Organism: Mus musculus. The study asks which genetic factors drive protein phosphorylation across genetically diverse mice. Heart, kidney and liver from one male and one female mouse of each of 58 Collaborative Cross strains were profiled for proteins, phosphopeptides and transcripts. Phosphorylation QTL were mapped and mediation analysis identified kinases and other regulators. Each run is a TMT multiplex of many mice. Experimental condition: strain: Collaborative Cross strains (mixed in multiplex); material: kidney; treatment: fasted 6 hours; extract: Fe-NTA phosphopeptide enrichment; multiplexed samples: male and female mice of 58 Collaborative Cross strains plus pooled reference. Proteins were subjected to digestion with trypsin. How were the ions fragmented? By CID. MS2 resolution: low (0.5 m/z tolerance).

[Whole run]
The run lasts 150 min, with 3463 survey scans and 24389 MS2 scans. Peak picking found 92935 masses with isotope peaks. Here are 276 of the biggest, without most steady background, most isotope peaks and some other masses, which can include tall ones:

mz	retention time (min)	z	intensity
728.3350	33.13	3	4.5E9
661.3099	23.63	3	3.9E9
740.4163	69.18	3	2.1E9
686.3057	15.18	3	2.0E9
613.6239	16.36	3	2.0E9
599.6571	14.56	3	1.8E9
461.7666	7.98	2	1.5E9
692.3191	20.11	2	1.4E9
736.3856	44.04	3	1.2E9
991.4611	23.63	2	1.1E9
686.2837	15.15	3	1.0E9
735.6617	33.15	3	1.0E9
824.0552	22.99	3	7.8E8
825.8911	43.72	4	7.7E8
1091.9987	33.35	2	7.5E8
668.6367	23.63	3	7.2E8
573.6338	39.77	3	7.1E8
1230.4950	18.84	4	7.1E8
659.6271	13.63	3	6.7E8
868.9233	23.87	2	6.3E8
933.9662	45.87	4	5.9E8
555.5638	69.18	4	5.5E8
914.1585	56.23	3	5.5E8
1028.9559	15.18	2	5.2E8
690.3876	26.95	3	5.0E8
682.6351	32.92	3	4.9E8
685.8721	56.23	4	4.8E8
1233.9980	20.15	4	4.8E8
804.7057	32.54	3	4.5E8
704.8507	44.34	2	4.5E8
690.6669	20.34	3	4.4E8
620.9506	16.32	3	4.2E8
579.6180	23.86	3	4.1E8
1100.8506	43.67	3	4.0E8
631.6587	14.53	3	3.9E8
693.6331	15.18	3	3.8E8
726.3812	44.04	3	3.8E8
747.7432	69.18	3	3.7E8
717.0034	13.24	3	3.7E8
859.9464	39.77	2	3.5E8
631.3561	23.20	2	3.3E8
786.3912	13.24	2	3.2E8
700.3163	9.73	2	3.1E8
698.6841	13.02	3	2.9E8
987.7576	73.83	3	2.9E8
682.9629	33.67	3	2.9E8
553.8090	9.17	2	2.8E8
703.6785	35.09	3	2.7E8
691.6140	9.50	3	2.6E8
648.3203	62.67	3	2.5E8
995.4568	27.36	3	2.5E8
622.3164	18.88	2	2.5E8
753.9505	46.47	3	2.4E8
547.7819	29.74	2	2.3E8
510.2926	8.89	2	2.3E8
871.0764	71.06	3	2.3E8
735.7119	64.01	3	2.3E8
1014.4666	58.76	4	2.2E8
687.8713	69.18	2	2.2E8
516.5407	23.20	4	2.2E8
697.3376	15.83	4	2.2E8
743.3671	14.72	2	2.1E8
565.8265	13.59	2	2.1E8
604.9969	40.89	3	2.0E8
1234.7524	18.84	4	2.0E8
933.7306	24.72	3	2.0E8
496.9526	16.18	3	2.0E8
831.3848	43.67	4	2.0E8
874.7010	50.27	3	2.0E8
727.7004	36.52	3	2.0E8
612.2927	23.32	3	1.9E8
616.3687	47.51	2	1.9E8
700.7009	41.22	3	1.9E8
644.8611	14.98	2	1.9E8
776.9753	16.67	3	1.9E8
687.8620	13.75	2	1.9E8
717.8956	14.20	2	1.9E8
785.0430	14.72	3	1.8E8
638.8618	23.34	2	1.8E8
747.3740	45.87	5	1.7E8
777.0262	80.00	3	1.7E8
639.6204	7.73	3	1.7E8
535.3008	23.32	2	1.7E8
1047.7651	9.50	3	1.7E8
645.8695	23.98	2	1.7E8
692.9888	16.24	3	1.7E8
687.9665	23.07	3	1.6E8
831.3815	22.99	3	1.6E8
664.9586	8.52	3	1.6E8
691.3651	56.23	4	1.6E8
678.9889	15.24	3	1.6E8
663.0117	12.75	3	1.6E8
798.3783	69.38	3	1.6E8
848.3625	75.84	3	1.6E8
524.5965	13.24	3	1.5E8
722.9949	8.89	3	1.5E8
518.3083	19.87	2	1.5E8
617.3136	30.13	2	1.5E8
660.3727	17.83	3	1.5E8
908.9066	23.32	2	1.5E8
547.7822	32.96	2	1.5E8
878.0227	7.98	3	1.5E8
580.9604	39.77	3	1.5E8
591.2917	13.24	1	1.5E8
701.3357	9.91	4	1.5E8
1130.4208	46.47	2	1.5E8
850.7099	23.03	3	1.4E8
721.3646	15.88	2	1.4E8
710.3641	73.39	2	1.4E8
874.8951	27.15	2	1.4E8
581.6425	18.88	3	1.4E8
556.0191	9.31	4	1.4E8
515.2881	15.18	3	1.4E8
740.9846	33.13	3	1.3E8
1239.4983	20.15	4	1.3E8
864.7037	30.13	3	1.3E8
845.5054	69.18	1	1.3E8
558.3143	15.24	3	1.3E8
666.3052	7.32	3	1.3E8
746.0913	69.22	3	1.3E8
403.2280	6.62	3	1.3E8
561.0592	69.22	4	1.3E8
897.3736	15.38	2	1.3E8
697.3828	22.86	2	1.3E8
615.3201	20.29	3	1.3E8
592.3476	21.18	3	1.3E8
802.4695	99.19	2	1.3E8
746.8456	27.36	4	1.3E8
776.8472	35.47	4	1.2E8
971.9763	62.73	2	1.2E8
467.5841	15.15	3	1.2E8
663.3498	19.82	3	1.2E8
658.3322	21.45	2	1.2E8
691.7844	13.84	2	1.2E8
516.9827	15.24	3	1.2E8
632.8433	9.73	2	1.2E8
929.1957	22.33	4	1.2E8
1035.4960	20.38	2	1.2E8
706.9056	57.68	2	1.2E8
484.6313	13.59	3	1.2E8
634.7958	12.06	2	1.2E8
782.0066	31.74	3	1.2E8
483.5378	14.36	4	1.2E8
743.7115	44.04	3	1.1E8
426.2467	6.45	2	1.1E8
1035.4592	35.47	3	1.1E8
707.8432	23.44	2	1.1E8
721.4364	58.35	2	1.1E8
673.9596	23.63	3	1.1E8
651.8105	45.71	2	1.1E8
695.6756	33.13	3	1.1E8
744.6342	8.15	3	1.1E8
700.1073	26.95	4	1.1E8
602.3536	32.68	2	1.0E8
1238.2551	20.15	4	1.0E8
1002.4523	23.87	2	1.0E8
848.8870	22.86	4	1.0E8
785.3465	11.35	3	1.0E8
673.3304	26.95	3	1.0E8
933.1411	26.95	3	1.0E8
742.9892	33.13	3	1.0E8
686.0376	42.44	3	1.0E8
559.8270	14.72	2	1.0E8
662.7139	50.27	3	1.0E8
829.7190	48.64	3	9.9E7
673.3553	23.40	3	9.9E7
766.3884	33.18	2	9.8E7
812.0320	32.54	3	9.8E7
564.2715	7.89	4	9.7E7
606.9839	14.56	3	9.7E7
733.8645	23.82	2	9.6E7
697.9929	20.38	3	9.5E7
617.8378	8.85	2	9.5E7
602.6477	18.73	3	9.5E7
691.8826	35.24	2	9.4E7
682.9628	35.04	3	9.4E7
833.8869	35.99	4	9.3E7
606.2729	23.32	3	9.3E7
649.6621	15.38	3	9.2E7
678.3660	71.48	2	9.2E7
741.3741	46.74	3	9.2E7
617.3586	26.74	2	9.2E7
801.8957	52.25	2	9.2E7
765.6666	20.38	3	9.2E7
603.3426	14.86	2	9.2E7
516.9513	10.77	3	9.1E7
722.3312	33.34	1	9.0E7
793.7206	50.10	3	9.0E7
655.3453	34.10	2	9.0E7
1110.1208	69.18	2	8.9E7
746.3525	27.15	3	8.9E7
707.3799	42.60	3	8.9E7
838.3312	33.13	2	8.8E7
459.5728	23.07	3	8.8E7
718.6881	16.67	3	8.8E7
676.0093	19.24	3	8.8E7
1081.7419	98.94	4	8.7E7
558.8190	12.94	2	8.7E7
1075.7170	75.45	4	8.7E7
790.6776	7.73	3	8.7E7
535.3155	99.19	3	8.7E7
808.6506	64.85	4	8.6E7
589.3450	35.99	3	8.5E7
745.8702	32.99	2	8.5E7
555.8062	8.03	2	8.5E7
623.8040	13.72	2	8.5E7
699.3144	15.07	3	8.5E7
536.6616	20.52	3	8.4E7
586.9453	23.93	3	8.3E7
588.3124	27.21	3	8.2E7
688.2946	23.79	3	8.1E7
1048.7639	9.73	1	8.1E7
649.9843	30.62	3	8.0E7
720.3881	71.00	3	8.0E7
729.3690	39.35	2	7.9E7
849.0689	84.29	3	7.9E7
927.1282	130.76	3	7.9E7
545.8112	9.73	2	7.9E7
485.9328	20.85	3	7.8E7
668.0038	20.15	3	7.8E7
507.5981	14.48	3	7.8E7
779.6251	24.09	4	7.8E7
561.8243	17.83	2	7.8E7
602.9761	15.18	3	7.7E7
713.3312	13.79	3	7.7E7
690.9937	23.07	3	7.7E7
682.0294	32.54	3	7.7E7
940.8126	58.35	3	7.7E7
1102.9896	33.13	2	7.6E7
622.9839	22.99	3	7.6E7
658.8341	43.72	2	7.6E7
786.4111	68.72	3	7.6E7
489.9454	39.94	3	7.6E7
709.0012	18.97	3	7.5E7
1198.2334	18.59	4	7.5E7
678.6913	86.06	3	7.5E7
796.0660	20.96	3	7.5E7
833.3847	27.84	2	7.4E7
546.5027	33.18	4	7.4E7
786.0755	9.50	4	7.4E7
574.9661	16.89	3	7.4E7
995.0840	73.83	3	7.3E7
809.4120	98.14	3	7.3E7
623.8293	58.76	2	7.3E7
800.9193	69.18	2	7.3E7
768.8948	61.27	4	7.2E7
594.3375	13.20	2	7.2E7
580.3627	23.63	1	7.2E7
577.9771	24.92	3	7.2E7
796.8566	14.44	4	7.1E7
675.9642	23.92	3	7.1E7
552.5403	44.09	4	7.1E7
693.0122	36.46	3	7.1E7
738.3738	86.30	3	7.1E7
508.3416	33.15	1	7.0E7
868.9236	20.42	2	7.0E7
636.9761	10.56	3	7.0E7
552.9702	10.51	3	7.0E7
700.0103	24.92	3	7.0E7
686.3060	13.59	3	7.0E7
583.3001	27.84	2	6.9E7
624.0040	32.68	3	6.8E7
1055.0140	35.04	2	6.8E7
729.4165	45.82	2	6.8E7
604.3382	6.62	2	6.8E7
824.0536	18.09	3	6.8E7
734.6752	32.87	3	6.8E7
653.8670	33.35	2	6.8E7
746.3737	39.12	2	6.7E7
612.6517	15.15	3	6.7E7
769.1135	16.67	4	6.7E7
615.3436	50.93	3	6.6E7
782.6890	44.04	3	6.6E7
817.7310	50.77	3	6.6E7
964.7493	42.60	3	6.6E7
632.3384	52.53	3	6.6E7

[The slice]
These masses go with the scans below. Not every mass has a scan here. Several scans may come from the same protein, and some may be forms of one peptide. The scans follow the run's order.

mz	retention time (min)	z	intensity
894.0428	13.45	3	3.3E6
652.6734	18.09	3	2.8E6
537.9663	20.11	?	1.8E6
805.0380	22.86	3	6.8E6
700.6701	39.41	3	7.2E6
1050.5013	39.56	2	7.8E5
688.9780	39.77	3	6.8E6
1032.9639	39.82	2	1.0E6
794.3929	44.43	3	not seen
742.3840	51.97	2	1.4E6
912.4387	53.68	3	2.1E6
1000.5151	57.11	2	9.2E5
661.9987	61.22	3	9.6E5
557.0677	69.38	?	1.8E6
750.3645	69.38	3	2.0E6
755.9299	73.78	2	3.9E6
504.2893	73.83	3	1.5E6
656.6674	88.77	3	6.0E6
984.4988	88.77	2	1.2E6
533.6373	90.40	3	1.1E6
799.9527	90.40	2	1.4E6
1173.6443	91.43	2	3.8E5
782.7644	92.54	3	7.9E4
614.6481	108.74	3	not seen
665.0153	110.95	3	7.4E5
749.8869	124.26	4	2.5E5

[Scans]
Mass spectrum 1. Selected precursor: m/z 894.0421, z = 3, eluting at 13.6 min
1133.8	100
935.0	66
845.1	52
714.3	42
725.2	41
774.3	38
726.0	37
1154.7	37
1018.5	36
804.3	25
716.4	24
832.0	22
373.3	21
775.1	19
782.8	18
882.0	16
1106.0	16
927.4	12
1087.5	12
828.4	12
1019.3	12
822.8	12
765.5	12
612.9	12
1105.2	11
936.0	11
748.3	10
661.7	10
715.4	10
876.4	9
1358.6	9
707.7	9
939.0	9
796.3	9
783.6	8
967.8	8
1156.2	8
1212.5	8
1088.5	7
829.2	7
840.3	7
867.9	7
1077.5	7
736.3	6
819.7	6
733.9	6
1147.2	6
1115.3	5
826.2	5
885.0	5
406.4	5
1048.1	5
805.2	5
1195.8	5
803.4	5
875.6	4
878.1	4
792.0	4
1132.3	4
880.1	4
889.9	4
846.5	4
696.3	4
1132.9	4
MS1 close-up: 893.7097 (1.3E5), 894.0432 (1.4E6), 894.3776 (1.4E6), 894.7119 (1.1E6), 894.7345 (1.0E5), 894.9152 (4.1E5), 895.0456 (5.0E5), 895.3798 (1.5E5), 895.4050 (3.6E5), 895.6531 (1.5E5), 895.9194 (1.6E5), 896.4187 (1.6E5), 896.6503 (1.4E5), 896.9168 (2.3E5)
Fragment ions: 373.3: y3 +TPR, 714.3: y6 +PED, 661.7: y11(2+), 774.3: y13(2+) +PQ, 832.0: y14(2+) +D, 939.0: y16(2+) +VD, 406.4: b1 +[+304.2071]-T, 804.3: b5, 1018.5: b7 +VD, 1133.8: b8 +D, 1358.6: b10 +PQ, 748.3: b11(2+) +H, 828.4: b12(2+) +C[+57.0215], 1154.7: b18(2+), 696.3: y6-H2O, 927.4: y9-H3PO4, 1087.5: y10-H3PO4, 612.9: y11-H3PO4(2+), 765.5: y13-H2O(2+), 782.8: y14-H3PO4(2+), 822.8: y14-H2O(2+), 1212.5: b9-H2O, 935.0: b15-H3PO4(2+), 1048.1: b17-H3PO4(2+), 1156.2: b19-H3PO4(2+), 715.4: y6 iso1, 805.2: b5 iso1, 1019.3: b7 iso1, 1088.5: y10-H3PO4 iso1
Candidates, best first:
* [+304.2071]-TGPEDVDDPQHC[+57.0215]SGS[+79.9663]PEDTPR: 0.90
* [+304.2071]-TGPEDVDDPQHC[+57.0215]S[+79.9663]GSPEDTPR: 0.05
Too few site-determining ions to place the modification firmly.

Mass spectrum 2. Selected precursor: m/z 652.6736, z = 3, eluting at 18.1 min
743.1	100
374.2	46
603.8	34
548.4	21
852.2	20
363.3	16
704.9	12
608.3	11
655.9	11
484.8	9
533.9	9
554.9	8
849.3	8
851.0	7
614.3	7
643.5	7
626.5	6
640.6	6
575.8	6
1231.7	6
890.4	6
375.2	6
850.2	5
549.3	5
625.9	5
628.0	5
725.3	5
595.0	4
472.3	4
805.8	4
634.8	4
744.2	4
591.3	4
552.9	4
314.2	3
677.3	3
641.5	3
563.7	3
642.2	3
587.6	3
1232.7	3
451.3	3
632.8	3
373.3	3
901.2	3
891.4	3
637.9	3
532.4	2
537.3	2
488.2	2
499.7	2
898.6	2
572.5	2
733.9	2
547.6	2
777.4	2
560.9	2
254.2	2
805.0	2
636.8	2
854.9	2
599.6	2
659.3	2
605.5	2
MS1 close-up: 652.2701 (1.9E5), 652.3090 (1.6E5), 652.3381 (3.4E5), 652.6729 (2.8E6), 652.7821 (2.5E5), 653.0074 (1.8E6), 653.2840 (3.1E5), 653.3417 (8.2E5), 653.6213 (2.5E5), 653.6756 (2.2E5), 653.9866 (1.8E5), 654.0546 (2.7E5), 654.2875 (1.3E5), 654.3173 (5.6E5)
Fragment ions: 451.3: y1 +K[+304.2071], 548.4: y2 +P, 677.3: y3 +E, 1231.7: y8, 743.1: y10(2+) +PR, 472.3: b1 +[+304.2071]-S[+79.9663], 725.3: b3 +PR, 533.9: b6(2+) +PED, 704.9: b9(2+) +NVE, 314.2: b3-H3PO4(2+), 484.8: b6-H3PO4(2+), 655.9: b9-H3PO4(2+), 549.3: y2 iso1, 1232.7: y8 iso1
Candidates, best first:
* [+304.2071]-S[+79.9663]PRPEDNVEPK[+304.2071]: 0.99

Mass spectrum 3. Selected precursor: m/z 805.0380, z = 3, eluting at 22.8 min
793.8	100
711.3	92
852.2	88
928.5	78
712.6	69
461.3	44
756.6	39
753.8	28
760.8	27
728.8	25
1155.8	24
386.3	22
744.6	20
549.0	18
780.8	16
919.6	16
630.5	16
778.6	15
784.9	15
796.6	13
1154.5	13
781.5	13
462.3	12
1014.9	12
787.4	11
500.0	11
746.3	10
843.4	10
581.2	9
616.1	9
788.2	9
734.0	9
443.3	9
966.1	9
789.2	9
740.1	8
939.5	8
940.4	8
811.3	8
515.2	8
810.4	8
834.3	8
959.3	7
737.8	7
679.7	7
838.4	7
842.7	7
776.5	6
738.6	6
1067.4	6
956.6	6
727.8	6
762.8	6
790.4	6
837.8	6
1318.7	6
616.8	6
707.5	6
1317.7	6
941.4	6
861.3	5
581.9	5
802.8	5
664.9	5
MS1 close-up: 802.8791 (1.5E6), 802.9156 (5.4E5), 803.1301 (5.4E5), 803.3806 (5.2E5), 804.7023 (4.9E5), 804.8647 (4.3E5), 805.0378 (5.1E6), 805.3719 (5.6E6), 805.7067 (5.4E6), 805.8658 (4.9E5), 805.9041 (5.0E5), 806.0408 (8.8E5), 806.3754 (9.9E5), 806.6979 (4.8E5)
Fragment ions: 386.3: y3 +PNR, 515.2: y4 +E, 711.3: y6 +PV, 810.4: y7 +V, 939.5: y8 +E, 1067.4: y9 +Q, 1154.5: y10 +S, 1317.7: y11 +Y, 727.8: y12(2+) +H, 959.3: b6, 549.0: b7(2+) +H, 630.5: b8(2+) +Y, 737.8: b10(2+) +SQ, 852.2: b12(2+) +EV, 1014.9: b15(2+) +PVE, 776.5: y13-H2O(2+), 461.3: b2-H3PO4, 746.3: b5-H3PO4, 861.3: b6-H3PO4, 500.0: b7-H3PO4(2+), 664.9: b9-H2O(2+), 728.8: b10-H2O(2+), 753.8: b11-H3PO4(2+), 462.3: b2-H3PO4 iso1
Candidates, best first:
* [+304.2071]-SS[+79.9663]PSTDHYSQEVPVEPNR: 0.75
* [+304.2071]-SSPS[+79.9663]TDHYSQEVPVEPNR: 0.15
* [+304.2071]-S[+79.9663]SPSTDHYSQEVPVEPNR: 0.05
Too few site-determining ions to place the modification firmly.

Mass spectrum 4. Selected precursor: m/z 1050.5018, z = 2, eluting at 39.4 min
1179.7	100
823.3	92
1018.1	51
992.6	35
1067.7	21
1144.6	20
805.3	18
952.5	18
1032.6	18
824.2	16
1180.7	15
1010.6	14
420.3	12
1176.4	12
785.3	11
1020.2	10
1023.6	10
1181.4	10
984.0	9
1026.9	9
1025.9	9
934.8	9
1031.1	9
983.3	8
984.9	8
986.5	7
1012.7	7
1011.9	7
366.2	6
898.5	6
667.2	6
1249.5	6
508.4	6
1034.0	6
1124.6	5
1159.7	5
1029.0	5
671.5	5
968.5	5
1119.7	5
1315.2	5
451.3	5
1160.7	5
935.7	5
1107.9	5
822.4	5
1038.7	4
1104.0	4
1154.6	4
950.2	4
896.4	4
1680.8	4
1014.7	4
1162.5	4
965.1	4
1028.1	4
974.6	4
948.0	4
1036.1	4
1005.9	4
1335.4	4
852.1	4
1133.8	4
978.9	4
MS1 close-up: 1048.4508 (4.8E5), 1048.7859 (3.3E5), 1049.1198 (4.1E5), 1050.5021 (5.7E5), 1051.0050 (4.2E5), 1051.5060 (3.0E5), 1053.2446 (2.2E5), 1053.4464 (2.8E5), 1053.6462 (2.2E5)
Fragment ions: 451.3: y1 +K[+304.2071], 508.4: y2 +G, 671.5: y3 +Y, 785.3: y4 +N, 898.5: y5 +L, 1179.7: y8 +PPS, 1680.8: y12, 420.3: b1 +[+304.2071]-D, 667.2: b3 +SC[+57.0215], 1018.1: b6 +SS[+79.9663]P, 968.5: y6-NH3, 1162.5: y8-NH3, 823.3: b5-H3PO4, 824.2: b5-H3PO4 iso1, 1180.7: y8 iso1
Candidates, best first:
* [+304.2071]-DSC[+57.0215]SS[+79.9663]PPSLNYGK[+304.2071]: 0.70
* [+304.2071]-DSC[+57.0215]SSPPS[+79.9663]LNYGK[+304.2071]: 0.15
* [+304.2071]-DSC[+57.0215]S[+79.9663]SPPSLNYGK[+304.2071]: 0.10
Too few site-determining ions to place the modification firmly.

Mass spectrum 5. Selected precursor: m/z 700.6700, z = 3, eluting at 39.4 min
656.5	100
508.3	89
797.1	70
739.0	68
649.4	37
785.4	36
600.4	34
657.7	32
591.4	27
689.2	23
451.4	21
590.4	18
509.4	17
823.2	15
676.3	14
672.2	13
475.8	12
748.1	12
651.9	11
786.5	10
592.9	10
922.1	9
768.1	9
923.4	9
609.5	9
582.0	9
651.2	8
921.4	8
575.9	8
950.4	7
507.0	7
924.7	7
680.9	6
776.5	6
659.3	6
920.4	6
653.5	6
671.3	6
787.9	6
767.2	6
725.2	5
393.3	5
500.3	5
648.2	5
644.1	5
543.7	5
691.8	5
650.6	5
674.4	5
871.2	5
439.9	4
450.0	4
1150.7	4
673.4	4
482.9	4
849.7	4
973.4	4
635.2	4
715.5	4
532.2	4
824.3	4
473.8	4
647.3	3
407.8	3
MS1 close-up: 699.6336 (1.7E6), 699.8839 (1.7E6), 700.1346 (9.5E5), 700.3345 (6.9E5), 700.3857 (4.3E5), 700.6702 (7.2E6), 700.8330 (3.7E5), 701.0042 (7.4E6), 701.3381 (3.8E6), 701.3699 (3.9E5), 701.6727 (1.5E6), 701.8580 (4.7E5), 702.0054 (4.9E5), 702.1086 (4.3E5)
Fragment ions: 451.4: y1 +K[+304.2071], 508.3: y2 +G, 671.3: y3 +Y, 785.4: y4 +N, 590.4: y8(2+), 921.4: b5, 715.5: b10(2+), 797.1: b11(2+) +Y, 823.2: b5-H3PO4, 920.4: b6-H3PO4, 592.9: b8-H2O(2+), 609.5: b9-H3PO4(2+), 748.1: b11-H3PO4(2+), 776.5: b12-H3PO4(2+), 649.4: b9-H2O(2+) or b3-H3PO4, 786.5: y4 iso1, 824.3: b5-H3PO4 iso1
Candidates, best first:
* [+304.2071]-DS[+79.9663]C[+57.0215]SSPPSLNYGK[+304.2071]: 0.65
* [+304.2071]-DSC[+57.0215]SS[+79.9663]PPSLNYGK[+304.2071]: 0.20
* [+304.2071]-DSC[+57.0215]S[+79.9663]SPPSLNYGK[+304.2071]: 0.05
Too few site-determining ions to place the modification firmly.

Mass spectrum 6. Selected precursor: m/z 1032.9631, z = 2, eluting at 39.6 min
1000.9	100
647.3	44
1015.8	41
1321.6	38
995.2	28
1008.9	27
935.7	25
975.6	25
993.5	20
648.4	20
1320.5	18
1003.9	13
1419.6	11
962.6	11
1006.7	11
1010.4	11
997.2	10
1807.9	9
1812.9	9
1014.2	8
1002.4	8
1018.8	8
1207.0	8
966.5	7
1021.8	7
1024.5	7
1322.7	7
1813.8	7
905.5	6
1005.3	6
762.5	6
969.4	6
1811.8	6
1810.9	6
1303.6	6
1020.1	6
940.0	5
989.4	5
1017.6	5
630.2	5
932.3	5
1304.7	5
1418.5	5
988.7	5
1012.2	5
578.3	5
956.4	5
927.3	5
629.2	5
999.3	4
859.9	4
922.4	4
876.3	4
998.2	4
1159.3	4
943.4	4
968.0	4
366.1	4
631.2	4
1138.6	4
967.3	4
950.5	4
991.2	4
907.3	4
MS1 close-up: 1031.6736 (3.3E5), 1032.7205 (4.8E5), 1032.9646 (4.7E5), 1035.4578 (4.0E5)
Fragment ions: 762.5: y6, 578.3: b3 +[+304.2071]-GSE, 956.4: b6 +S[+79.9663]PN, 1418.5: b10, 629.2: y5-H2O, 630.2: y5-NH3, 1005.3: y8-NH3, 647.3: y5 or b4-H3PO4, 1320.5: y11 or b10-H3PO4
Candidates, best first:
* [+304.2071]-GSES[+79.9663]PNSFLDQESQR: 0.65
* [+304.2071]-GSESPNS[+79.9663]FLDQESQR: 0.25
Too few site-determining ions to place the modification firmly.

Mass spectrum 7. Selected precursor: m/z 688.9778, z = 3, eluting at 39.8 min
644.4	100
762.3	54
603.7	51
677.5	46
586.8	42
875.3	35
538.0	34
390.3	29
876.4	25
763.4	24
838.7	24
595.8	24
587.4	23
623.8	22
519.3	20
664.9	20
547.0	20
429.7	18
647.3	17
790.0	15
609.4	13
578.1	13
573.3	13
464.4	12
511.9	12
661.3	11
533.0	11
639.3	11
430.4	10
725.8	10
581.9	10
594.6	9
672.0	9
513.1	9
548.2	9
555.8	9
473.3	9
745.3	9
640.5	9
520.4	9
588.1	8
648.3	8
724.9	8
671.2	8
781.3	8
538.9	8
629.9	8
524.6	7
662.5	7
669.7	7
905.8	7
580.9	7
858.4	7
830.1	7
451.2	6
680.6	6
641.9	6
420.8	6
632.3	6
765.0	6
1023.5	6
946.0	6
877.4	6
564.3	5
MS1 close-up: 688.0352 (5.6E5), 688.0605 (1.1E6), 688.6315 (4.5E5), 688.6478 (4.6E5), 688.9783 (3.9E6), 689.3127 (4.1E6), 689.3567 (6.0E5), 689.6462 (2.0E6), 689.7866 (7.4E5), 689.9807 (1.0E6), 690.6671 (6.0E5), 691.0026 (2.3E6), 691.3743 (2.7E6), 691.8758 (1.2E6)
Fragment ions: 390.3: y3 +SQR, 519.3: y4 +E, 875.3: y7 +LDQ, 511.9: y8(2+) +F, 578.1: b3 +[+304.2071]-GSE, 838.7: b12(2+), 946.0: b14(2+) +SQ, 473.3: b7-H3PO4(2+), 547.0: b8-H3PO4(2+), 724.9: b11-H3PO4(2+), 603.7: b9-H3PO4(2+) or y10-H3PO4(2+), 647.3: y5 or b4-H2O, 762.3: y6 or b5, 520.4: y4 iso1
Candidates, best first:
* [+304.2071]-GSESPNS[+79.9663]FLDQESQR: 0.75
* [+304.2071]-GSES[+79.9663]PNSFLDQESQR: 0.20
Too few site-determining ions to place the modification firmly.

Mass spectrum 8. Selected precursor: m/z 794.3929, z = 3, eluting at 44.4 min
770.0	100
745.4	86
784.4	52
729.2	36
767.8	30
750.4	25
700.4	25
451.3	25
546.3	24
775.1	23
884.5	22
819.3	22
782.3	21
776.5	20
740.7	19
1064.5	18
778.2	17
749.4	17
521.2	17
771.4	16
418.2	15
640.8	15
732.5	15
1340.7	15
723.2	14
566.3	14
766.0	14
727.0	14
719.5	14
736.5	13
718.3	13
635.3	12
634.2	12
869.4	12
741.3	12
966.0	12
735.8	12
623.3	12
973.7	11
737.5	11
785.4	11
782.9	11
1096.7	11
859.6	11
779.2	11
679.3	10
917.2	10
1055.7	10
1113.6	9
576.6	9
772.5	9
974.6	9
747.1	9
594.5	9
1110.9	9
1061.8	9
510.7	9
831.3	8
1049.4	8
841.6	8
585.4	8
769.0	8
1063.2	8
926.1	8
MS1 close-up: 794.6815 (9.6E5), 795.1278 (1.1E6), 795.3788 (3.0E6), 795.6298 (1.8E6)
Fragment ions: 451.3: y1 +K[+304.2071], 566.3: y2 +D, 521.2: y6(2+), 749.4: y10(2+), 418.2: b1 +[+304.2071]-I, 546.3: b2 +Q, 771.4: b4 +PQ, 884.5: b5 +L, 1096.7: b7 +PD, 1340.7: b9 +ED, 966.0: b14(2+), 635.3: y3-H3PO4, 594.5: y8-H3PO4(2+), 859.6: b13-H3PO4(2+), 917.2: b14-H3PO4(2+)
Candidates, best first:
* [+304.2071]-IQPQLPDEDGNHS[+79.9663]DK[+304.2071]: 0.99

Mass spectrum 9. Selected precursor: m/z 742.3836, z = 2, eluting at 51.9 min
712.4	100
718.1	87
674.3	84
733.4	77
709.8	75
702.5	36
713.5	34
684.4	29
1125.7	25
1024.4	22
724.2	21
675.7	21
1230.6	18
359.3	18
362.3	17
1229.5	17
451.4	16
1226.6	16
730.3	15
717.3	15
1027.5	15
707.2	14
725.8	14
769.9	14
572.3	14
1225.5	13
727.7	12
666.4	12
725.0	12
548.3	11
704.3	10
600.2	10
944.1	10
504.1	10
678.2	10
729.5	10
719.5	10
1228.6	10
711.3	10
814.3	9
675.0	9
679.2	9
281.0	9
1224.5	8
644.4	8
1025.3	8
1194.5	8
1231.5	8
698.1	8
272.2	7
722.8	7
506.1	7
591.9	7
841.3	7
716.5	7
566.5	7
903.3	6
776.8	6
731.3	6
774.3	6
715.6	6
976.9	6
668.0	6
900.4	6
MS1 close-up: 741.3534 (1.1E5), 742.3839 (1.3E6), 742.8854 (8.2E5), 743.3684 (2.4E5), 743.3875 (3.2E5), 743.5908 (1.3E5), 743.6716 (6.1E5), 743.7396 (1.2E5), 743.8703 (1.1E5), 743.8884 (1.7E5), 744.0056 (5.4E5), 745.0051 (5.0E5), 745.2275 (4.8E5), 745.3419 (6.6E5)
Fragment ions: 272.2: y2 +PR, 359.3: y3 +S, 674.3: y6 +PAF, 841.3: y7 +S[+79.9663], 362.3: b1 +[+304.2071]-G, 572.3: b3 +PL, 1125.7: b8, 814.3: y8-H3PO4, 712.4: b5-H3PO4, 1027.5: b8-H3PO4, 1194.5: b9-H2O, 733.4: precursor-H2O(2+), 713.5: b5-H3PO4 iso1
Candidates, best first:
* [+304.2071]-GPLAS[+79.9663]PAFSPR: 0.99

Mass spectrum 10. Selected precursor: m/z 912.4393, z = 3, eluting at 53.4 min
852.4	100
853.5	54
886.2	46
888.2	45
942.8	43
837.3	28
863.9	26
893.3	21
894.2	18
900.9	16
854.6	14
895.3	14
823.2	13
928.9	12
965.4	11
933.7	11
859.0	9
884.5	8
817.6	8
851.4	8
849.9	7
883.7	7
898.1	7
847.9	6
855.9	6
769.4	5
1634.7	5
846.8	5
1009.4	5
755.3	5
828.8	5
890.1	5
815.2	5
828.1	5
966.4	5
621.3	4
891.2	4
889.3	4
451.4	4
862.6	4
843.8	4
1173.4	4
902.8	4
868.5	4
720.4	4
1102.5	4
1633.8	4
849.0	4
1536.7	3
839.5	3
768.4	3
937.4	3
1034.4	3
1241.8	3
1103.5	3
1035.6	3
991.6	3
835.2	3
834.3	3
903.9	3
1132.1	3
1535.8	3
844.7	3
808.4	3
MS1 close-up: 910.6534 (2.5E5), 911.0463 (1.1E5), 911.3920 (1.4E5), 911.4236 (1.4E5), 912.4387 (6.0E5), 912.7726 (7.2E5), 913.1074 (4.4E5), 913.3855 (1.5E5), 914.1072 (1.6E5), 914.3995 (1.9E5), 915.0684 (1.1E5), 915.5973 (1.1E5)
Fragment ions: 755.3: y7, 852.4: y8 +P, 965.4: y9 +L, 1102.5: y10 +H, 851.4: y16(2+), 1034.4: b6, 1633.8: b12, 817.6: b12(2+), 886.2: b13(2+) +H, 942.8: b14(2+) +L, 621.3: b3-H3PO4, 720.4: b4-H3PO4, 1535.8: b12-H3PO4, 768.4: b12-H3PO4(2+), 808.4: b12-H2O(2+), 837.3: b13-H3PO4(2+), 893.3: b14-H3PO4(2+), 853.5: y8 iso1, 966.4: y9 iso1
Candidates, best first:
* [+304.2071]-SC[+57.0215]S[+79.9663]VTDTVAEQAHLPPPSTPTR: 0.50
* [+304.2071]-S[+79.9663]C[+57.0215]SVTDTVAEQAHLPPPSTPTR: 0.25
* [+304.2071]-SC[+57.0215]SVTDT[+79.9663]VAEQAHLPPPSTPTR: 0.10
* [+304.2071]-SC[+57.0215]SVT[+79.9663]DTVAEQAHLPPPSTPTR: 0.05
Too few site-determining ions to place the modification firmly.

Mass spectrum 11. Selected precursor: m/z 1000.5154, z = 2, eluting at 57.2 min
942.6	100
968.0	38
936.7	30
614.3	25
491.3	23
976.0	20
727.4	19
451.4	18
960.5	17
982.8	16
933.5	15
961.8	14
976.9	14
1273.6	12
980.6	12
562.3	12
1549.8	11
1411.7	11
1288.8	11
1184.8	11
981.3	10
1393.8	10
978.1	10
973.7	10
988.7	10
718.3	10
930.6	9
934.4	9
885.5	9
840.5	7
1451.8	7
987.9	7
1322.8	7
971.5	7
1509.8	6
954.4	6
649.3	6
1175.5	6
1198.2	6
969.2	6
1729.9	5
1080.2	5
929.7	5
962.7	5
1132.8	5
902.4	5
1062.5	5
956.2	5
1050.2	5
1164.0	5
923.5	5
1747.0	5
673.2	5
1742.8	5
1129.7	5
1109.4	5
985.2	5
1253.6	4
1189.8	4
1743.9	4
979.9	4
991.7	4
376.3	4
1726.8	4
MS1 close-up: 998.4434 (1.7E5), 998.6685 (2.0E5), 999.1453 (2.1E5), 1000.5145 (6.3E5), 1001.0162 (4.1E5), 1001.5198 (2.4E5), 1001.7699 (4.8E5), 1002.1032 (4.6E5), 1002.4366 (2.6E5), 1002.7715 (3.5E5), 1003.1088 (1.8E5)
Fragment ions: 451.4: y1 +K[+304.2071], 614.3: y2 +Y, 727.4: y3 +L, 840.5: y4 +I, 1184.8: y7 +TEN, 1509.8: y10 +ASS[+79.9663], 376.3: b1 +[+304.2071]-A, 491.3: b2 +D, 562.3: b3 +A, 649.3: b4 +S, 1273.6: b9, 1549.8: b11 +LY, 1253.6: y8-H3PO4, 1411.7: y10-H3PO4, 718.3: b5-H3PO4, 1062.5: b8-H3PO4, 1175.5: b9-H3PO4, 1288.8: b10-H3PO4, 1451.8: b11-H3PO4, 991.7: precursor-H2O(2+)
Candidates, best first:
* [+304.2071]-ADASS[+79.9663]TENILYK[+304.2071]: 0.85
* [+304.2071]-ADASST[+79.9663]ENILYK[+304.2071]: 0.10
Too few site-determining ions to place the modification firmly.

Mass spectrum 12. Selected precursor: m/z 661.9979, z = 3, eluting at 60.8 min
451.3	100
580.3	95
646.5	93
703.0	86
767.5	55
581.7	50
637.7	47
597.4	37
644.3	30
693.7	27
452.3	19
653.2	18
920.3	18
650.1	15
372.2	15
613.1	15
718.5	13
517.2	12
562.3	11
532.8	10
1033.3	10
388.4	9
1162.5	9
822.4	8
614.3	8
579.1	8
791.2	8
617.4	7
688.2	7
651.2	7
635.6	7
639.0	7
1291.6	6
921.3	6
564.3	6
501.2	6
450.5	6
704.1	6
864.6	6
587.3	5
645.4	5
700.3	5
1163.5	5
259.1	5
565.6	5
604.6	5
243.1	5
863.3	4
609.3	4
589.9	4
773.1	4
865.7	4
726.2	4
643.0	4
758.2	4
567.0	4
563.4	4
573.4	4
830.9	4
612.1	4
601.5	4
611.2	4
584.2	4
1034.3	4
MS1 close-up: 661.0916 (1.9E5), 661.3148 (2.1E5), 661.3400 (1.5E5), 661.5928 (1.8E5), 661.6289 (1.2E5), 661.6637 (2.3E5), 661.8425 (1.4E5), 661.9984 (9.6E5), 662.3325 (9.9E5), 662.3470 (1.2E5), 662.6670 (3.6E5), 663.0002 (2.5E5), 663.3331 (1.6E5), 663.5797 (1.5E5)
Fragment ions: 451.3: y1 +K[+304.2071], 580.3: y2 +E, 822.4: y4 +EL, 791.2: b4, 920.3: b5 +E, 1033.3: b6 +L, 517.2: b6(2+), 1162.5: b7 +E, 581.7: b7(2+), 1291.6: b8 +E, 646.5: b8(2+), 703.0: b9(2+) +L, 767.5: b10(2+) +E, 562.3: y2-H2O, 718.5: b10-H3PO4(2+), 532.8: y6(2+) or b7-H3PO4(2+), 597.4: y7(2+) or b8-H3PO4(2+), 452.3: y1 iso1, 563.4: y2-H2O iso1, 921.3: b5 iso1, 1034.3: b6 iso1, 1163.5: b7 iso1
Candidates, best first:
* [+304.2071]-S[+79.9663]M[+15.9949]TAELEELEK[+304.2071]: 0.60
* [+304.2071]-SM[+15.9949]T[+79.9663]AELEELEK[+304.2071]: 0.40
Too few site-determining ions to place the modification firmly.

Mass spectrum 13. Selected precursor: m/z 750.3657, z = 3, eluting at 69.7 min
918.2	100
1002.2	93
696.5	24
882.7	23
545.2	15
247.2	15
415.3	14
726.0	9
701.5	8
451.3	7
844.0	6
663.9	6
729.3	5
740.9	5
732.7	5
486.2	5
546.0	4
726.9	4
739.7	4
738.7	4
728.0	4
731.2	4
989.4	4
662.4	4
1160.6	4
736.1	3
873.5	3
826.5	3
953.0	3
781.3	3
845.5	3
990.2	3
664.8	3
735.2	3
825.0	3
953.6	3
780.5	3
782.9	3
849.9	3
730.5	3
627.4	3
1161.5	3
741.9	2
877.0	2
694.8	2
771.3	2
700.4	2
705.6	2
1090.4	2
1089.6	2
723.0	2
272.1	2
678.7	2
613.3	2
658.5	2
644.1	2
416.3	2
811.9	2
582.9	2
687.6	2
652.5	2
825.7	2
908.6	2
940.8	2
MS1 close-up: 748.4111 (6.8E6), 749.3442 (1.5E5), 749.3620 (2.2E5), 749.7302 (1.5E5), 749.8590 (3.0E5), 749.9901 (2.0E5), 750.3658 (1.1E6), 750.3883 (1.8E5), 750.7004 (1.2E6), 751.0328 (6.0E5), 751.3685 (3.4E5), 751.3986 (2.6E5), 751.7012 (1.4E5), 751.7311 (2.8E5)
Fragment ions: 247.2: y2 +PM, 415.3: y4 +PA, 486.2: y5 +A, 1160.6: y11, 1089.6: b7, 545.2: b7(2+), 882.7: b13(2+), 918.2: b14(2+) +A, 1002.2: b16(2+) +PA, 908.6: y9-H3PO4, 663.9: b10-H3PO4(2+), 953.0: b16-H3PO4(2+), 416.3: y4 iso1, 1161.5: y11 iso1
Candidates, best first:
* [+304.2071]-LGAEEERPGT[+79.9663]PELAPAPM: 0.99

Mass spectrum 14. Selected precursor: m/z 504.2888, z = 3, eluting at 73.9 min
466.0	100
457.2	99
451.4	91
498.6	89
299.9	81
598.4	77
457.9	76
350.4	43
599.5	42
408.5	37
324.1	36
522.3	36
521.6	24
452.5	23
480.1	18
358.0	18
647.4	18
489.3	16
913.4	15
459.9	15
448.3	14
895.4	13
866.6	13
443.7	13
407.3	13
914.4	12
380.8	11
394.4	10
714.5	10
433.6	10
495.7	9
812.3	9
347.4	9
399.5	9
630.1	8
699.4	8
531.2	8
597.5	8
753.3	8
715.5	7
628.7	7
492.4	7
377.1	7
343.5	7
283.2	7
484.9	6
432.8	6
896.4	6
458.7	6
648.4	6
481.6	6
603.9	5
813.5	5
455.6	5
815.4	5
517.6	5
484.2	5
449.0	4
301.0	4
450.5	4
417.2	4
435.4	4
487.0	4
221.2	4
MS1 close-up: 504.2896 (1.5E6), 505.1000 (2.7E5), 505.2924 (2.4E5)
Fragment ions: 451.4: y1 +K[+304.2071], 598.4: y2 +F, 299.9: y2(2+), 913.4: b5, 457.2: b5(2+), 714.5: b4-H3PO4, 358.0: b4-H3PO4(2+), 815.4: b5-H3PO4, 408.5: b5-H3PO4(2+), 448.3: b5-H2O(2+), 350.4: y3(2+) or b3(2+), 812.3: b4 or y4, 498.6: precursor-H2O(3+), 452.5: y1 iso1
Candidates, best first:
* [+304.2071]-INS[+79.9663]LTFK[+304.2071]: 0.95

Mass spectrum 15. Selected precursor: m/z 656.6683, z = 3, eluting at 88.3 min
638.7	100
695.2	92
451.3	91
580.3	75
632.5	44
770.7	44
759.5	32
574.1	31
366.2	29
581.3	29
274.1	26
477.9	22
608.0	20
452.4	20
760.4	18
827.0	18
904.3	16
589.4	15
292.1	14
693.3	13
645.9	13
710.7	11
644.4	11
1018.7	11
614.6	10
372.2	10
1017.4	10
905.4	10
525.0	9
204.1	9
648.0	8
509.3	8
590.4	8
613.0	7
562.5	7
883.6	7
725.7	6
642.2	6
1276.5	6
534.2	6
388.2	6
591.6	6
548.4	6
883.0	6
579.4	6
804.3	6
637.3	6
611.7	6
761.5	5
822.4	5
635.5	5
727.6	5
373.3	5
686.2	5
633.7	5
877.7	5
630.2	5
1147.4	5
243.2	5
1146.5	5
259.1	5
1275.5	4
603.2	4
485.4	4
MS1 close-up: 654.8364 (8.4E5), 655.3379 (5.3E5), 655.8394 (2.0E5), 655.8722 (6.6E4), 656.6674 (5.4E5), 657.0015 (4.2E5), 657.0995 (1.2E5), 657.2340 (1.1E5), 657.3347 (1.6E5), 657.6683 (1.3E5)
Fragment ions: 451.3: y1 +K[+304.2071], 580.3: y2 +E, 693.3: y3 +L, 822.4: y4 +E, 632.5: y8(2+), 603.2: b2 +[+304.2071]-S[+79.9663]M, 904.3: b5 +TAE, 1017.4: b6 +L, 509.3: b6(2+), 1146.5: b7 +E, 574.1: b7(2+), 1275.5: b8 +E, 638.7: b8(2+), 695.2: b9(2+) +L, 759.5: b10(2+) +E, 525.0: b7-H3PO4(2+), 589.4: b8-H3PO4(2+), 645.9: b9-H3PO4(2+), 710.7: b10-H3PO4(2+), 452.4: y1 iso1, 581.3: y2 iso1, 905.4: b5 iso1
Candidates, best first:
* [+304.2071]-S[+79.9663]MTAELEELEK[+304.2071]: 0.80
* [+304.2071]-SMT[+79.9663]AELEELEK[+304.2071]: 0.20
Too few site-determining ions to place the modification firmly.

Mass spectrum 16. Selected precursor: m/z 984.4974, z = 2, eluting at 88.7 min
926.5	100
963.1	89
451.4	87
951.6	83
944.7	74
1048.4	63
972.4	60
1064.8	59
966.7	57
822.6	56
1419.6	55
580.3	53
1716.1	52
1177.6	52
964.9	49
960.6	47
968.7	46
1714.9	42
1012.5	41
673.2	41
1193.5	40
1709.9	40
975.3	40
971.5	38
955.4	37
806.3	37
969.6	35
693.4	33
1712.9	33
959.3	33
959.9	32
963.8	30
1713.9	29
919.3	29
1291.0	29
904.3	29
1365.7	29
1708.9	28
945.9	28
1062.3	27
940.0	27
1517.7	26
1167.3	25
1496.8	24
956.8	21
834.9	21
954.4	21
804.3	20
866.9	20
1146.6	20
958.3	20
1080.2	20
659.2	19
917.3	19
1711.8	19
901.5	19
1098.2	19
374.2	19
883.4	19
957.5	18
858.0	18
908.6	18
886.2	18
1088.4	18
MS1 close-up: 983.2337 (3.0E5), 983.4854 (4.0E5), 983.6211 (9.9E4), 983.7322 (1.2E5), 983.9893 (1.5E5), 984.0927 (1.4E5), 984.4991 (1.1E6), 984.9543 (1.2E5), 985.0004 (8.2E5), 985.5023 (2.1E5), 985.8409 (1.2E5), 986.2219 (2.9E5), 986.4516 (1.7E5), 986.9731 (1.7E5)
Fragment ions: 451.4: y1 +K[+304.2071], 580.3: y2 +E, 693.4: y3 +L, 822.6: y4 +E, 951.6: y5 +E, 1064.8: y6 +L, 1193.5: y7 +E, 1365.7: y9 +TA, 1496.8: y10 +M, 904.3: b5, 1146.6: b7 +LE, 1517.7: b10 +ELE, 806.3: b5-H3PO4, 1177.6: b8-H3PO4, 975.3: precursor-H2O(2+)
Candidates, best first:
* [+304.2071]-S[+79.9663]MTAELEELEK[+304.2071]: 0.99

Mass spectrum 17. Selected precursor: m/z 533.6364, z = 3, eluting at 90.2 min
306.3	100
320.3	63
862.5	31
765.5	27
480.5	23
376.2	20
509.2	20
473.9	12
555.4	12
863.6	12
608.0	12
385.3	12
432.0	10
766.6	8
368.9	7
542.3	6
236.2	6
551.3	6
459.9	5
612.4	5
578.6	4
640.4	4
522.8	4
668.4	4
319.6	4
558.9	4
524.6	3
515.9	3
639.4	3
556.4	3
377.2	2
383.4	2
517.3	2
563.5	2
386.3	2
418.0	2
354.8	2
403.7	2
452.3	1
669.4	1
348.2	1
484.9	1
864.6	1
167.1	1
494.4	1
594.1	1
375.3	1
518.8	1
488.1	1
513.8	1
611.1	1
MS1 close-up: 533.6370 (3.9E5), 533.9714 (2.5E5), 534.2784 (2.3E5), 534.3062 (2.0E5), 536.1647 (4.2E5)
Fragment ions: 385.3: y3 +PLR, 555.4: y5 +GL, 668.4: y6 +L, 765.5: y7 +P, 383.4: y7(2+), 862.5: y8 +P, 432.0: y8(2+), 480.5: y9(2+) +P, 376.2: b1 +[+304.2071]-A, 640.4: b3 +PS[+79.9663], 522.8: b7(2+), 551.3: b8(2+) +G, 608.0: b9(2+) +L, 563.5: y11-H3PO4(2+), 639.4: b4-H3PO4, 320.3: b4-H3PO4(2+), 473.9: b7-H3PO4(2+), 558.9: b9-H3PO4(2+), 377.2: b1 iso1, 386.3: y3 iso1, 556.4: y5 iso1, 669.4: y6 iso1, 766.6: y7 iso1, 863.6: y8 iso1
Candidates, best first:
* [+304.2071]-APS[+79.9663]PPPLGLPLR: 0.99

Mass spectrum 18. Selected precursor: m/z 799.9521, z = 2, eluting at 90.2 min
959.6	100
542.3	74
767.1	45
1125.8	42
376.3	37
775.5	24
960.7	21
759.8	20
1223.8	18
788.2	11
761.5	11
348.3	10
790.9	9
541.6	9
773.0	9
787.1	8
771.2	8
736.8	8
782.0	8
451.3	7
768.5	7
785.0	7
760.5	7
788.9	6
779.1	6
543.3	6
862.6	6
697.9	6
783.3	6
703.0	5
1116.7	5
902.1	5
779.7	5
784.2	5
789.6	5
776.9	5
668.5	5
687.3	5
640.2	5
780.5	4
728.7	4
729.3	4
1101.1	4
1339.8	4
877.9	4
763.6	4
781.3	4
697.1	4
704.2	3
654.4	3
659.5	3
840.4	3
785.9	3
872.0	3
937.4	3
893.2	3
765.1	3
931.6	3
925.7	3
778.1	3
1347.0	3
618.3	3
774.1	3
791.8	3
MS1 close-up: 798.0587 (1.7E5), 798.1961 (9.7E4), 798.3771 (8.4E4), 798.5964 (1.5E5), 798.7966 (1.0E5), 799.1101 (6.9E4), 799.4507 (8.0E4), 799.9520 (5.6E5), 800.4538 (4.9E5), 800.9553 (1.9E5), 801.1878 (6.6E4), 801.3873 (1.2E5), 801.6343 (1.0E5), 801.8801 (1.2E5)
Same neutral mass as scan 17, at another charge and at about the same time. Recurring here: that scan's b1, y6 and y8.
Fragment ions: 668.5: y6, 862.6: y8 +PP, 959.6: y9 +P, 1223.8: y11 +PS[+79.9663], 376.3: b1 +[+304.2071]-A, 931.6: b6, 1125.8: y11-H3PO4, 542.3: b3-H3PO4, 1116.7: b9-H3PO4, 348.3: a1, 790.9: precursor-H2O(2+), 543.3: b3-H3PO4 iso1, 960.7: y9 iso1
Candidates, best first:
* [+304.2071]-APS[+79.9663]PPPLGLPLR: 0.99

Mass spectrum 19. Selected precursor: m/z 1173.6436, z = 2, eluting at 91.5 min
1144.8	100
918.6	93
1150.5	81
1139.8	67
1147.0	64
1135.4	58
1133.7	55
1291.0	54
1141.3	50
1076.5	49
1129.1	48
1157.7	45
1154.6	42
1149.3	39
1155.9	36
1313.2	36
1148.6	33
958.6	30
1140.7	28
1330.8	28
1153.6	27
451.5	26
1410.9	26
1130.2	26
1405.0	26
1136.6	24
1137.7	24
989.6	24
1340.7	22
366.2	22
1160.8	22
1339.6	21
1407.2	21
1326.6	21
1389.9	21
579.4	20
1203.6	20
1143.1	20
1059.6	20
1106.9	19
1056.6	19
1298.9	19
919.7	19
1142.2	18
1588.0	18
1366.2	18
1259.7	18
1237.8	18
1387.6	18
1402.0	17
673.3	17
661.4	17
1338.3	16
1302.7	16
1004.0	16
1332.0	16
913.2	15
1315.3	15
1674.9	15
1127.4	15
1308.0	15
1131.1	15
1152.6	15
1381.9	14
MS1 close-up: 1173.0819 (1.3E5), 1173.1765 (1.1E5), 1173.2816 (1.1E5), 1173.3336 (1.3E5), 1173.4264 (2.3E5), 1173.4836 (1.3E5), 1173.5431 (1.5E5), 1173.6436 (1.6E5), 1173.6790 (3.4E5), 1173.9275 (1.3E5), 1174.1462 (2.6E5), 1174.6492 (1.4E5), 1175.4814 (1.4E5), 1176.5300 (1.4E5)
Fragment ions: 451.5: y1 +K[+304.2071], 579.4: y3 +GA, 918.6: y6 +PLE, 989.6: y7 +A, 1076.5: y8 +S, 1291.0: y10 +TL, 1389.9: y11 +V, 1588.0: y13 +PT, 1056.6: b7, 1157.7: b8 +T, 661.4: b4-H3PO4, 958.6: b7-H3PO4, 1259.7: b10-H3PO4, 1339.6: b10-H2O, 1330.8: b11-H3PO4, 1410.9: b11-H2O, 1059.6: b8-H3PO4 or y8-NH3, 919.7: y6 iso1, 1332.0: b11-H3PO4 iso1
Candidates, best first:
* [+304.2071]-SLSS[+79.9663]PTVTLSAPLEGAK[+304.2071]: 0.55
* [+304.2071]-SLS[+79.9663]SPTVTLSAPLEGAK[+304.2071]: 0.20
* [+304.2071]-S[+79.9663]LSSPTVTLSAPLEGAK[+304.2071]: 0.20
Too few site-determining ions to place the modification firmly.

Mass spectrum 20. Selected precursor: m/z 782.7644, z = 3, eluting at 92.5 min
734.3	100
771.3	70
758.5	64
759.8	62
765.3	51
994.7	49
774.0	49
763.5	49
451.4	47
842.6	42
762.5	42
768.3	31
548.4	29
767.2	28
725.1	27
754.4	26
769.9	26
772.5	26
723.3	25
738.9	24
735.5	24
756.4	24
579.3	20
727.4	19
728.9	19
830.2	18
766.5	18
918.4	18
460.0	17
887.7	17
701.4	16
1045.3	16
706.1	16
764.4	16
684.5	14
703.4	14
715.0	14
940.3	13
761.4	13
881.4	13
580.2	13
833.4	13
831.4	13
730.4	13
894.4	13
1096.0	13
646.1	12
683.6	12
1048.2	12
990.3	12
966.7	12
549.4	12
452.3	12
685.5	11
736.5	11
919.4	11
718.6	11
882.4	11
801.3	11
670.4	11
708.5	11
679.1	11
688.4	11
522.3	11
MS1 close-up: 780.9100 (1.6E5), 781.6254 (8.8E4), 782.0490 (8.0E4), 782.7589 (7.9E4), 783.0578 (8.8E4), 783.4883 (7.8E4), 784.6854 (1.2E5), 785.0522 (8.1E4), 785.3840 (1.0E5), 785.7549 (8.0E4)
Fragment ions: 451.4: y1 +K[+304.2071], 522.3: y2 +A, 708.5: y4 +EG, 646.1: y10(2+), 763.5: b12(2+), 758.5: b5-H3PO4, 771.3: b13-H3PO4(2+), 579.3: y3 or b8(2+), 452.3: y1 iso1
Candidates, best first:
* [+304.2071]-SLSS[+79.9663]PTVTLSAPLEGAK[+304.2071]: 0.35
* [+304.2071]-SLS[+79.9663]SPTVTLSAPLEGAK[+304.2071]: 0.10
* [+304.2071]-SLSSPTVTLS[+79.9663]APLEGAK[+304.2071]: 0.05
* [+304.2071]-SLSSPTVT[+79.9663]LSAPLEGAK[+304.2071]: 0.05
Too few site-determining ions to place the modification firmly.

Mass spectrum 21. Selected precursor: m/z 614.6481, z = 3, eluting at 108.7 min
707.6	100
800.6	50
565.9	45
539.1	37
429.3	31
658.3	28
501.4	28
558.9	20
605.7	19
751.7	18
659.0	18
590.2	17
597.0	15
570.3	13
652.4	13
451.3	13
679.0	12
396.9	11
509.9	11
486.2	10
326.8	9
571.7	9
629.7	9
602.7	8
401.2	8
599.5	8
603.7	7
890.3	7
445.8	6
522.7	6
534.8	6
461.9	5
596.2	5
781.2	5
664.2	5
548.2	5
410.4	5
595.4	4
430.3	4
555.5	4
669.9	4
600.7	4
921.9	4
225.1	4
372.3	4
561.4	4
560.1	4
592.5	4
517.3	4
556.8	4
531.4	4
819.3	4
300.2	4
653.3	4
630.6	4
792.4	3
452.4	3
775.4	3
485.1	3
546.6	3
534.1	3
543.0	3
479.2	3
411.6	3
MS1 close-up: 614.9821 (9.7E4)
Fragment ions: 652.4: y6, 326.8: y6(2+), 819.3: y7 +S[+79.9663], 890.3: y8 +A, 445.8: y8(2+), 509.9: y9(2+) +Q, 679.0: y12(2+) +QPL, 707.6: y13(2+) +G, 800.6: y14(2+) +W, 429.3: b3 +[+42.0106]-SLW, 486.2: b4 +G, 396.9: y8-H3PO4(2+), 517.3: y10-H3PO4(2+), 629.7: y12-H3PO4(2+), 658.3: y13-H3PO4(2+), 751.7: y14-H3PO4(2+), 225.1: b2-H2O, 595.4: b11-H3PO4(2+), 565.9: y11-H3PO4(2+) or y10(2+), 430.3: b3 iso1, 653.3: y6 iso1
Candidates, best first:
* [+42.0106]-SLWGQPLQAS[+79.9663]PPLAVR: 0.99

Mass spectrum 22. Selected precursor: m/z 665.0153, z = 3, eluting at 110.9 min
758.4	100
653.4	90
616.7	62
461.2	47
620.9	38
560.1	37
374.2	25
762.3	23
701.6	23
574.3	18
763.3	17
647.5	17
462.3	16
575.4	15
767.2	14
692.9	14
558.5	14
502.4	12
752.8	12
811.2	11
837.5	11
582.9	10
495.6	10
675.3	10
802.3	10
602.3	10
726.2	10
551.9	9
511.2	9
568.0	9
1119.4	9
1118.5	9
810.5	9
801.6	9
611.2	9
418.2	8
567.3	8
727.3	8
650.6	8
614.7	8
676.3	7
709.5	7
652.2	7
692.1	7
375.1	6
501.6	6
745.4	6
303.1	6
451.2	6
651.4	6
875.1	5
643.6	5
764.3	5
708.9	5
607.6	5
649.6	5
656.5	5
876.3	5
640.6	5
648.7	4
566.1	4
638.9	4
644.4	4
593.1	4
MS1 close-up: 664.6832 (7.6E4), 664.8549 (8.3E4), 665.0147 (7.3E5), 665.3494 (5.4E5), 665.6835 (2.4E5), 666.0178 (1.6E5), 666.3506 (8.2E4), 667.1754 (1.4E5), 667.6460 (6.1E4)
Fragment ions: 303.1: y2 +QR, 374.2: y3 +A, 461.2: y4 +S, 574.3: y5 +I, 675.3: y6 +T, 762.3: y7 +S, 652.2: b3 +[+304.2071]-LFS, 1118.5: b7, 560.1: b7(2+), 616.7: b8(2+) +L, 767.2: b11(2+) +STI, 810.5: b12(2+) +S, 511.2: b7-H3PO4(2+), 567.3: b8-H3PO4(2+), 611.2: b9-H3PO4(2+), 701.6: b10-H2O(2+), 758.4: b11-H2O(2+), 801.6: b12-H2O(2+), 375.1: y3 iso1, 462.3: y4 iso1
Candidates, best first:
* [+304.2071]-LFSS[+79.9663]LGELSTISAQR: 0.75
* [+304.2071]-LFS[+79.9663]SLGELSTISAQR: 0.20
Too few site-determining ions to place the modification firmly.

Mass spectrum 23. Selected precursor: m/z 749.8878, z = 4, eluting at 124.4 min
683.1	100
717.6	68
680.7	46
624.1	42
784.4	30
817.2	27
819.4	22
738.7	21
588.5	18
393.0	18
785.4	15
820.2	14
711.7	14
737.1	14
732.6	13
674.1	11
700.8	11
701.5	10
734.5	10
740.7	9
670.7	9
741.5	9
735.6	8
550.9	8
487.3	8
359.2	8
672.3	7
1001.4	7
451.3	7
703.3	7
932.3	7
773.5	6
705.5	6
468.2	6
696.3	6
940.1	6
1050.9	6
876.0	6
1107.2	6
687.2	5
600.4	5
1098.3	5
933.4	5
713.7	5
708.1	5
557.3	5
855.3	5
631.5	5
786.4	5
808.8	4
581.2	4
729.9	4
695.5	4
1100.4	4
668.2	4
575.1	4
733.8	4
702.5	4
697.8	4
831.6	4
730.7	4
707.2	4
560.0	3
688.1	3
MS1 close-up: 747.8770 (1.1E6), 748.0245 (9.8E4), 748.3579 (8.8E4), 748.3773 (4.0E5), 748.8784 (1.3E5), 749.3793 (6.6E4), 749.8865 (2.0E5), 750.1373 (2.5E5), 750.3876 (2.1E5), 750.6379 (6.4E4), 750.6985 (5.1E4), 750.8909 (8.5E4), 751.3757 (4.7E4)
Fragment ions: 359.2: y3 +PSR, 487.3: y4 +Q, 600.4: y5 +L, 784.4: y7 +PS, 393.0: y7(2+), 683.1: y13(2+), 876.0: y17(2+), 940.1: y19(2+) +GA, 672.3: b3 +[+304.2071]-S[+79.9663]TV, 588.5: b8(2+), 624.1: b9(2+) +A, 680.7: b10(2+) +I, 817.2: b13(2+) +EGS, 674.1: y13-H2O(2+), 717.6: y14-H2O(2+), 819.4: b4 or y16(2+), 785.4: y7 iso1
Candidates, best first:
* [+304.2071]-S[+79.9663]TVFLSVGAIEGSPPSADLPSLQPSR: 0.45
* [+304.2071]-ST[+79.9663]VFLSVGAIEGSPPSADLPSLQPSR: 0.40
Too few site-determining ions to place the modification firmly.

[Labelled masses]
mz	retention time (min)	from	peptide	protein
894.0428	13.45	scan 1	[+304.2071]-TGPEDVDDPQHC[+57.0215]SGS[+79.9663]PEDTPR (site uncertain)	Dock6
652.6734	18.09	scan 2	[+304.2071]-S[+79.9663]PRPEDNVEPK[+304.2071]	Shroom2
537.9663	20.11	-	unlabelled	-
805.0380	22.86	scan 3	[+304.2071]-SS[+79.9663]PSTDHYSQEVPVEPNR (site uncertain)	Shroom2
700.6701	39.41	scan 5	[+304.2071]-DS[+79.9663]C[+57.0215]SSPPSLNYGK[+304.2071] (site uncertain)	Shroom2
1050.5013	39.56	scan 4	[+304.2071]-DSC[+57.0215]SS[+79.9663]PPSLNYGK[+304.2071] (site uncertain)	Shroom2
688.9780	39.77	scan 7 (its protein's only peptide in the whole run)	[+304.2071]-GSESPNS[+79.9663]FLDQESQR (site uncertain)	Cnksr3 (rests on one peptide)
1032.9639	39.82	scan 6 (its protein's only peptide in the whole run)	[+304.2071]-GSES[+79.9663]PNSFLDQESQR (site uncertain)	Cnksr3 (rests on one peptide)
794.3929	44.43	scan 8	[+304.2071]-IQPQLPDEDGNHS[+79.9663]DK[+304.2071]	Uncharacterized protein KIAA1143 homolog (Q8K039)
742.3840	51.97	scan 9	[+304.2071]-GPLAS[+79.9663]PAFSPR	Shank3
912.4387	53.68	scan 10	[+304.2071]-SC[+57.0215]S[+79.9663]VTDTVAEQAHLPPPSTPTR (site uncertain)	Nedd4l
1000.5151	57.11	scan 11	[+304.2071]-ADASS[+79.9663]TENILYK[+304.2071] (site uncertain)	Shroom2
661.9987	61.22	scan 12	[+304.2071]-S[+79.9663]M[+15.9949]TAELEELEK[+304.2071] (site uncertain)	a variant or close relative of Shank3
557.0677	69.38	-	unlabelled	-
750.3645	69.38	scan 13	[+304.2071]-LGAEEERPGT[+79.9663]PELAPAPM	Shank3
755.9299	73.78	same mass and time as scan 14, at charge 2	[+304.2071]-INS[+79.9663]LTFK[+304.2071]	Dock6
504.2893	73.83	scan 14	[+304.2071]-INS[+79.9663]LTFK[+304.2071]	Dock6
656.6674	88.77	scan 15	[+304.2071]-S[+79.9663]MTAELEELEK[+304.2071] (site uncertain)	a variant or close relative of Shank3
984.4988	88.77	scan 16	[+304.2071]-S[+79.9663]MTAELEELEK[+304.2071]	a variant or close relative of Shank3
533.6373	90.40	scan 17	[+304.2071]-APS[+79.9663]PPPLGLPLR	Shroom2
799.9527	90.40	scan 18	[+304.2071]-APS[+79.9663]PPPLGLPLR	Shroom2
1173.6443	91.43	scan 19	[+304.2071]-SLSS[+79.9663]PTVTLSAPLEGAK[+304.2071] (site uncertain)	Nedd4l
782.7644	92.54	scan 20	[+304.2071]-SLSS[+79.9663]PTVTLSAPLEGAK[+304.2071] (only a guess)	Nedd4l, if the peptide is right
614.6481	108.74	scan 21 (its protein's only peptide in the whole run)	[+42.0106]-SLWGQPLQAS[+79.9663]PPLAVR	Malt1 (rests on one peptide)
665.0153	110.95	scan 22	[+304.2071]-LFSS[+79.9663]LGELSTISAQR (site uncertain)	Shank3
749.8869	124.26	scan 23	[+304.2071]-S[+79.9663]TVFLSVGAIEGSPPSADLPSLQPSR (site uncertain)	Shank3

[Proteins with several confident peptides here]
- Scans 1 and 14: 2 peptides of Dedicator of cytokinesis protein 6 (Dock6, Q8VDR9). These scans cover residues 164-184 and 1339-1345 of its 2080 residues.
- Scans 2, 3, 4, 5, 11, 17 and 18: 5 peptides of Protein Shroom2 (Shroom2, A2ALU4). These scans cover residues 232-243, 285-295, 316-327, 959-976 and 1161-1173 of its 1481 residues.
- Scans 9, 12, 13, 15, 16, 22 and 23: 5 peptides of SH3 and multiple ankyrin repeat domains protein 3 (Shank3, Q4ACU6) or of its close relatives.
- Scans 10 and 19: 2 peptides of E3 ubiquitin-protein ligase NEDD4-like (Nedd4l, Q8CFI0). These scans cover residues 369-390 and 475-491 of its 1004 residues. Scan 20 may belong here too.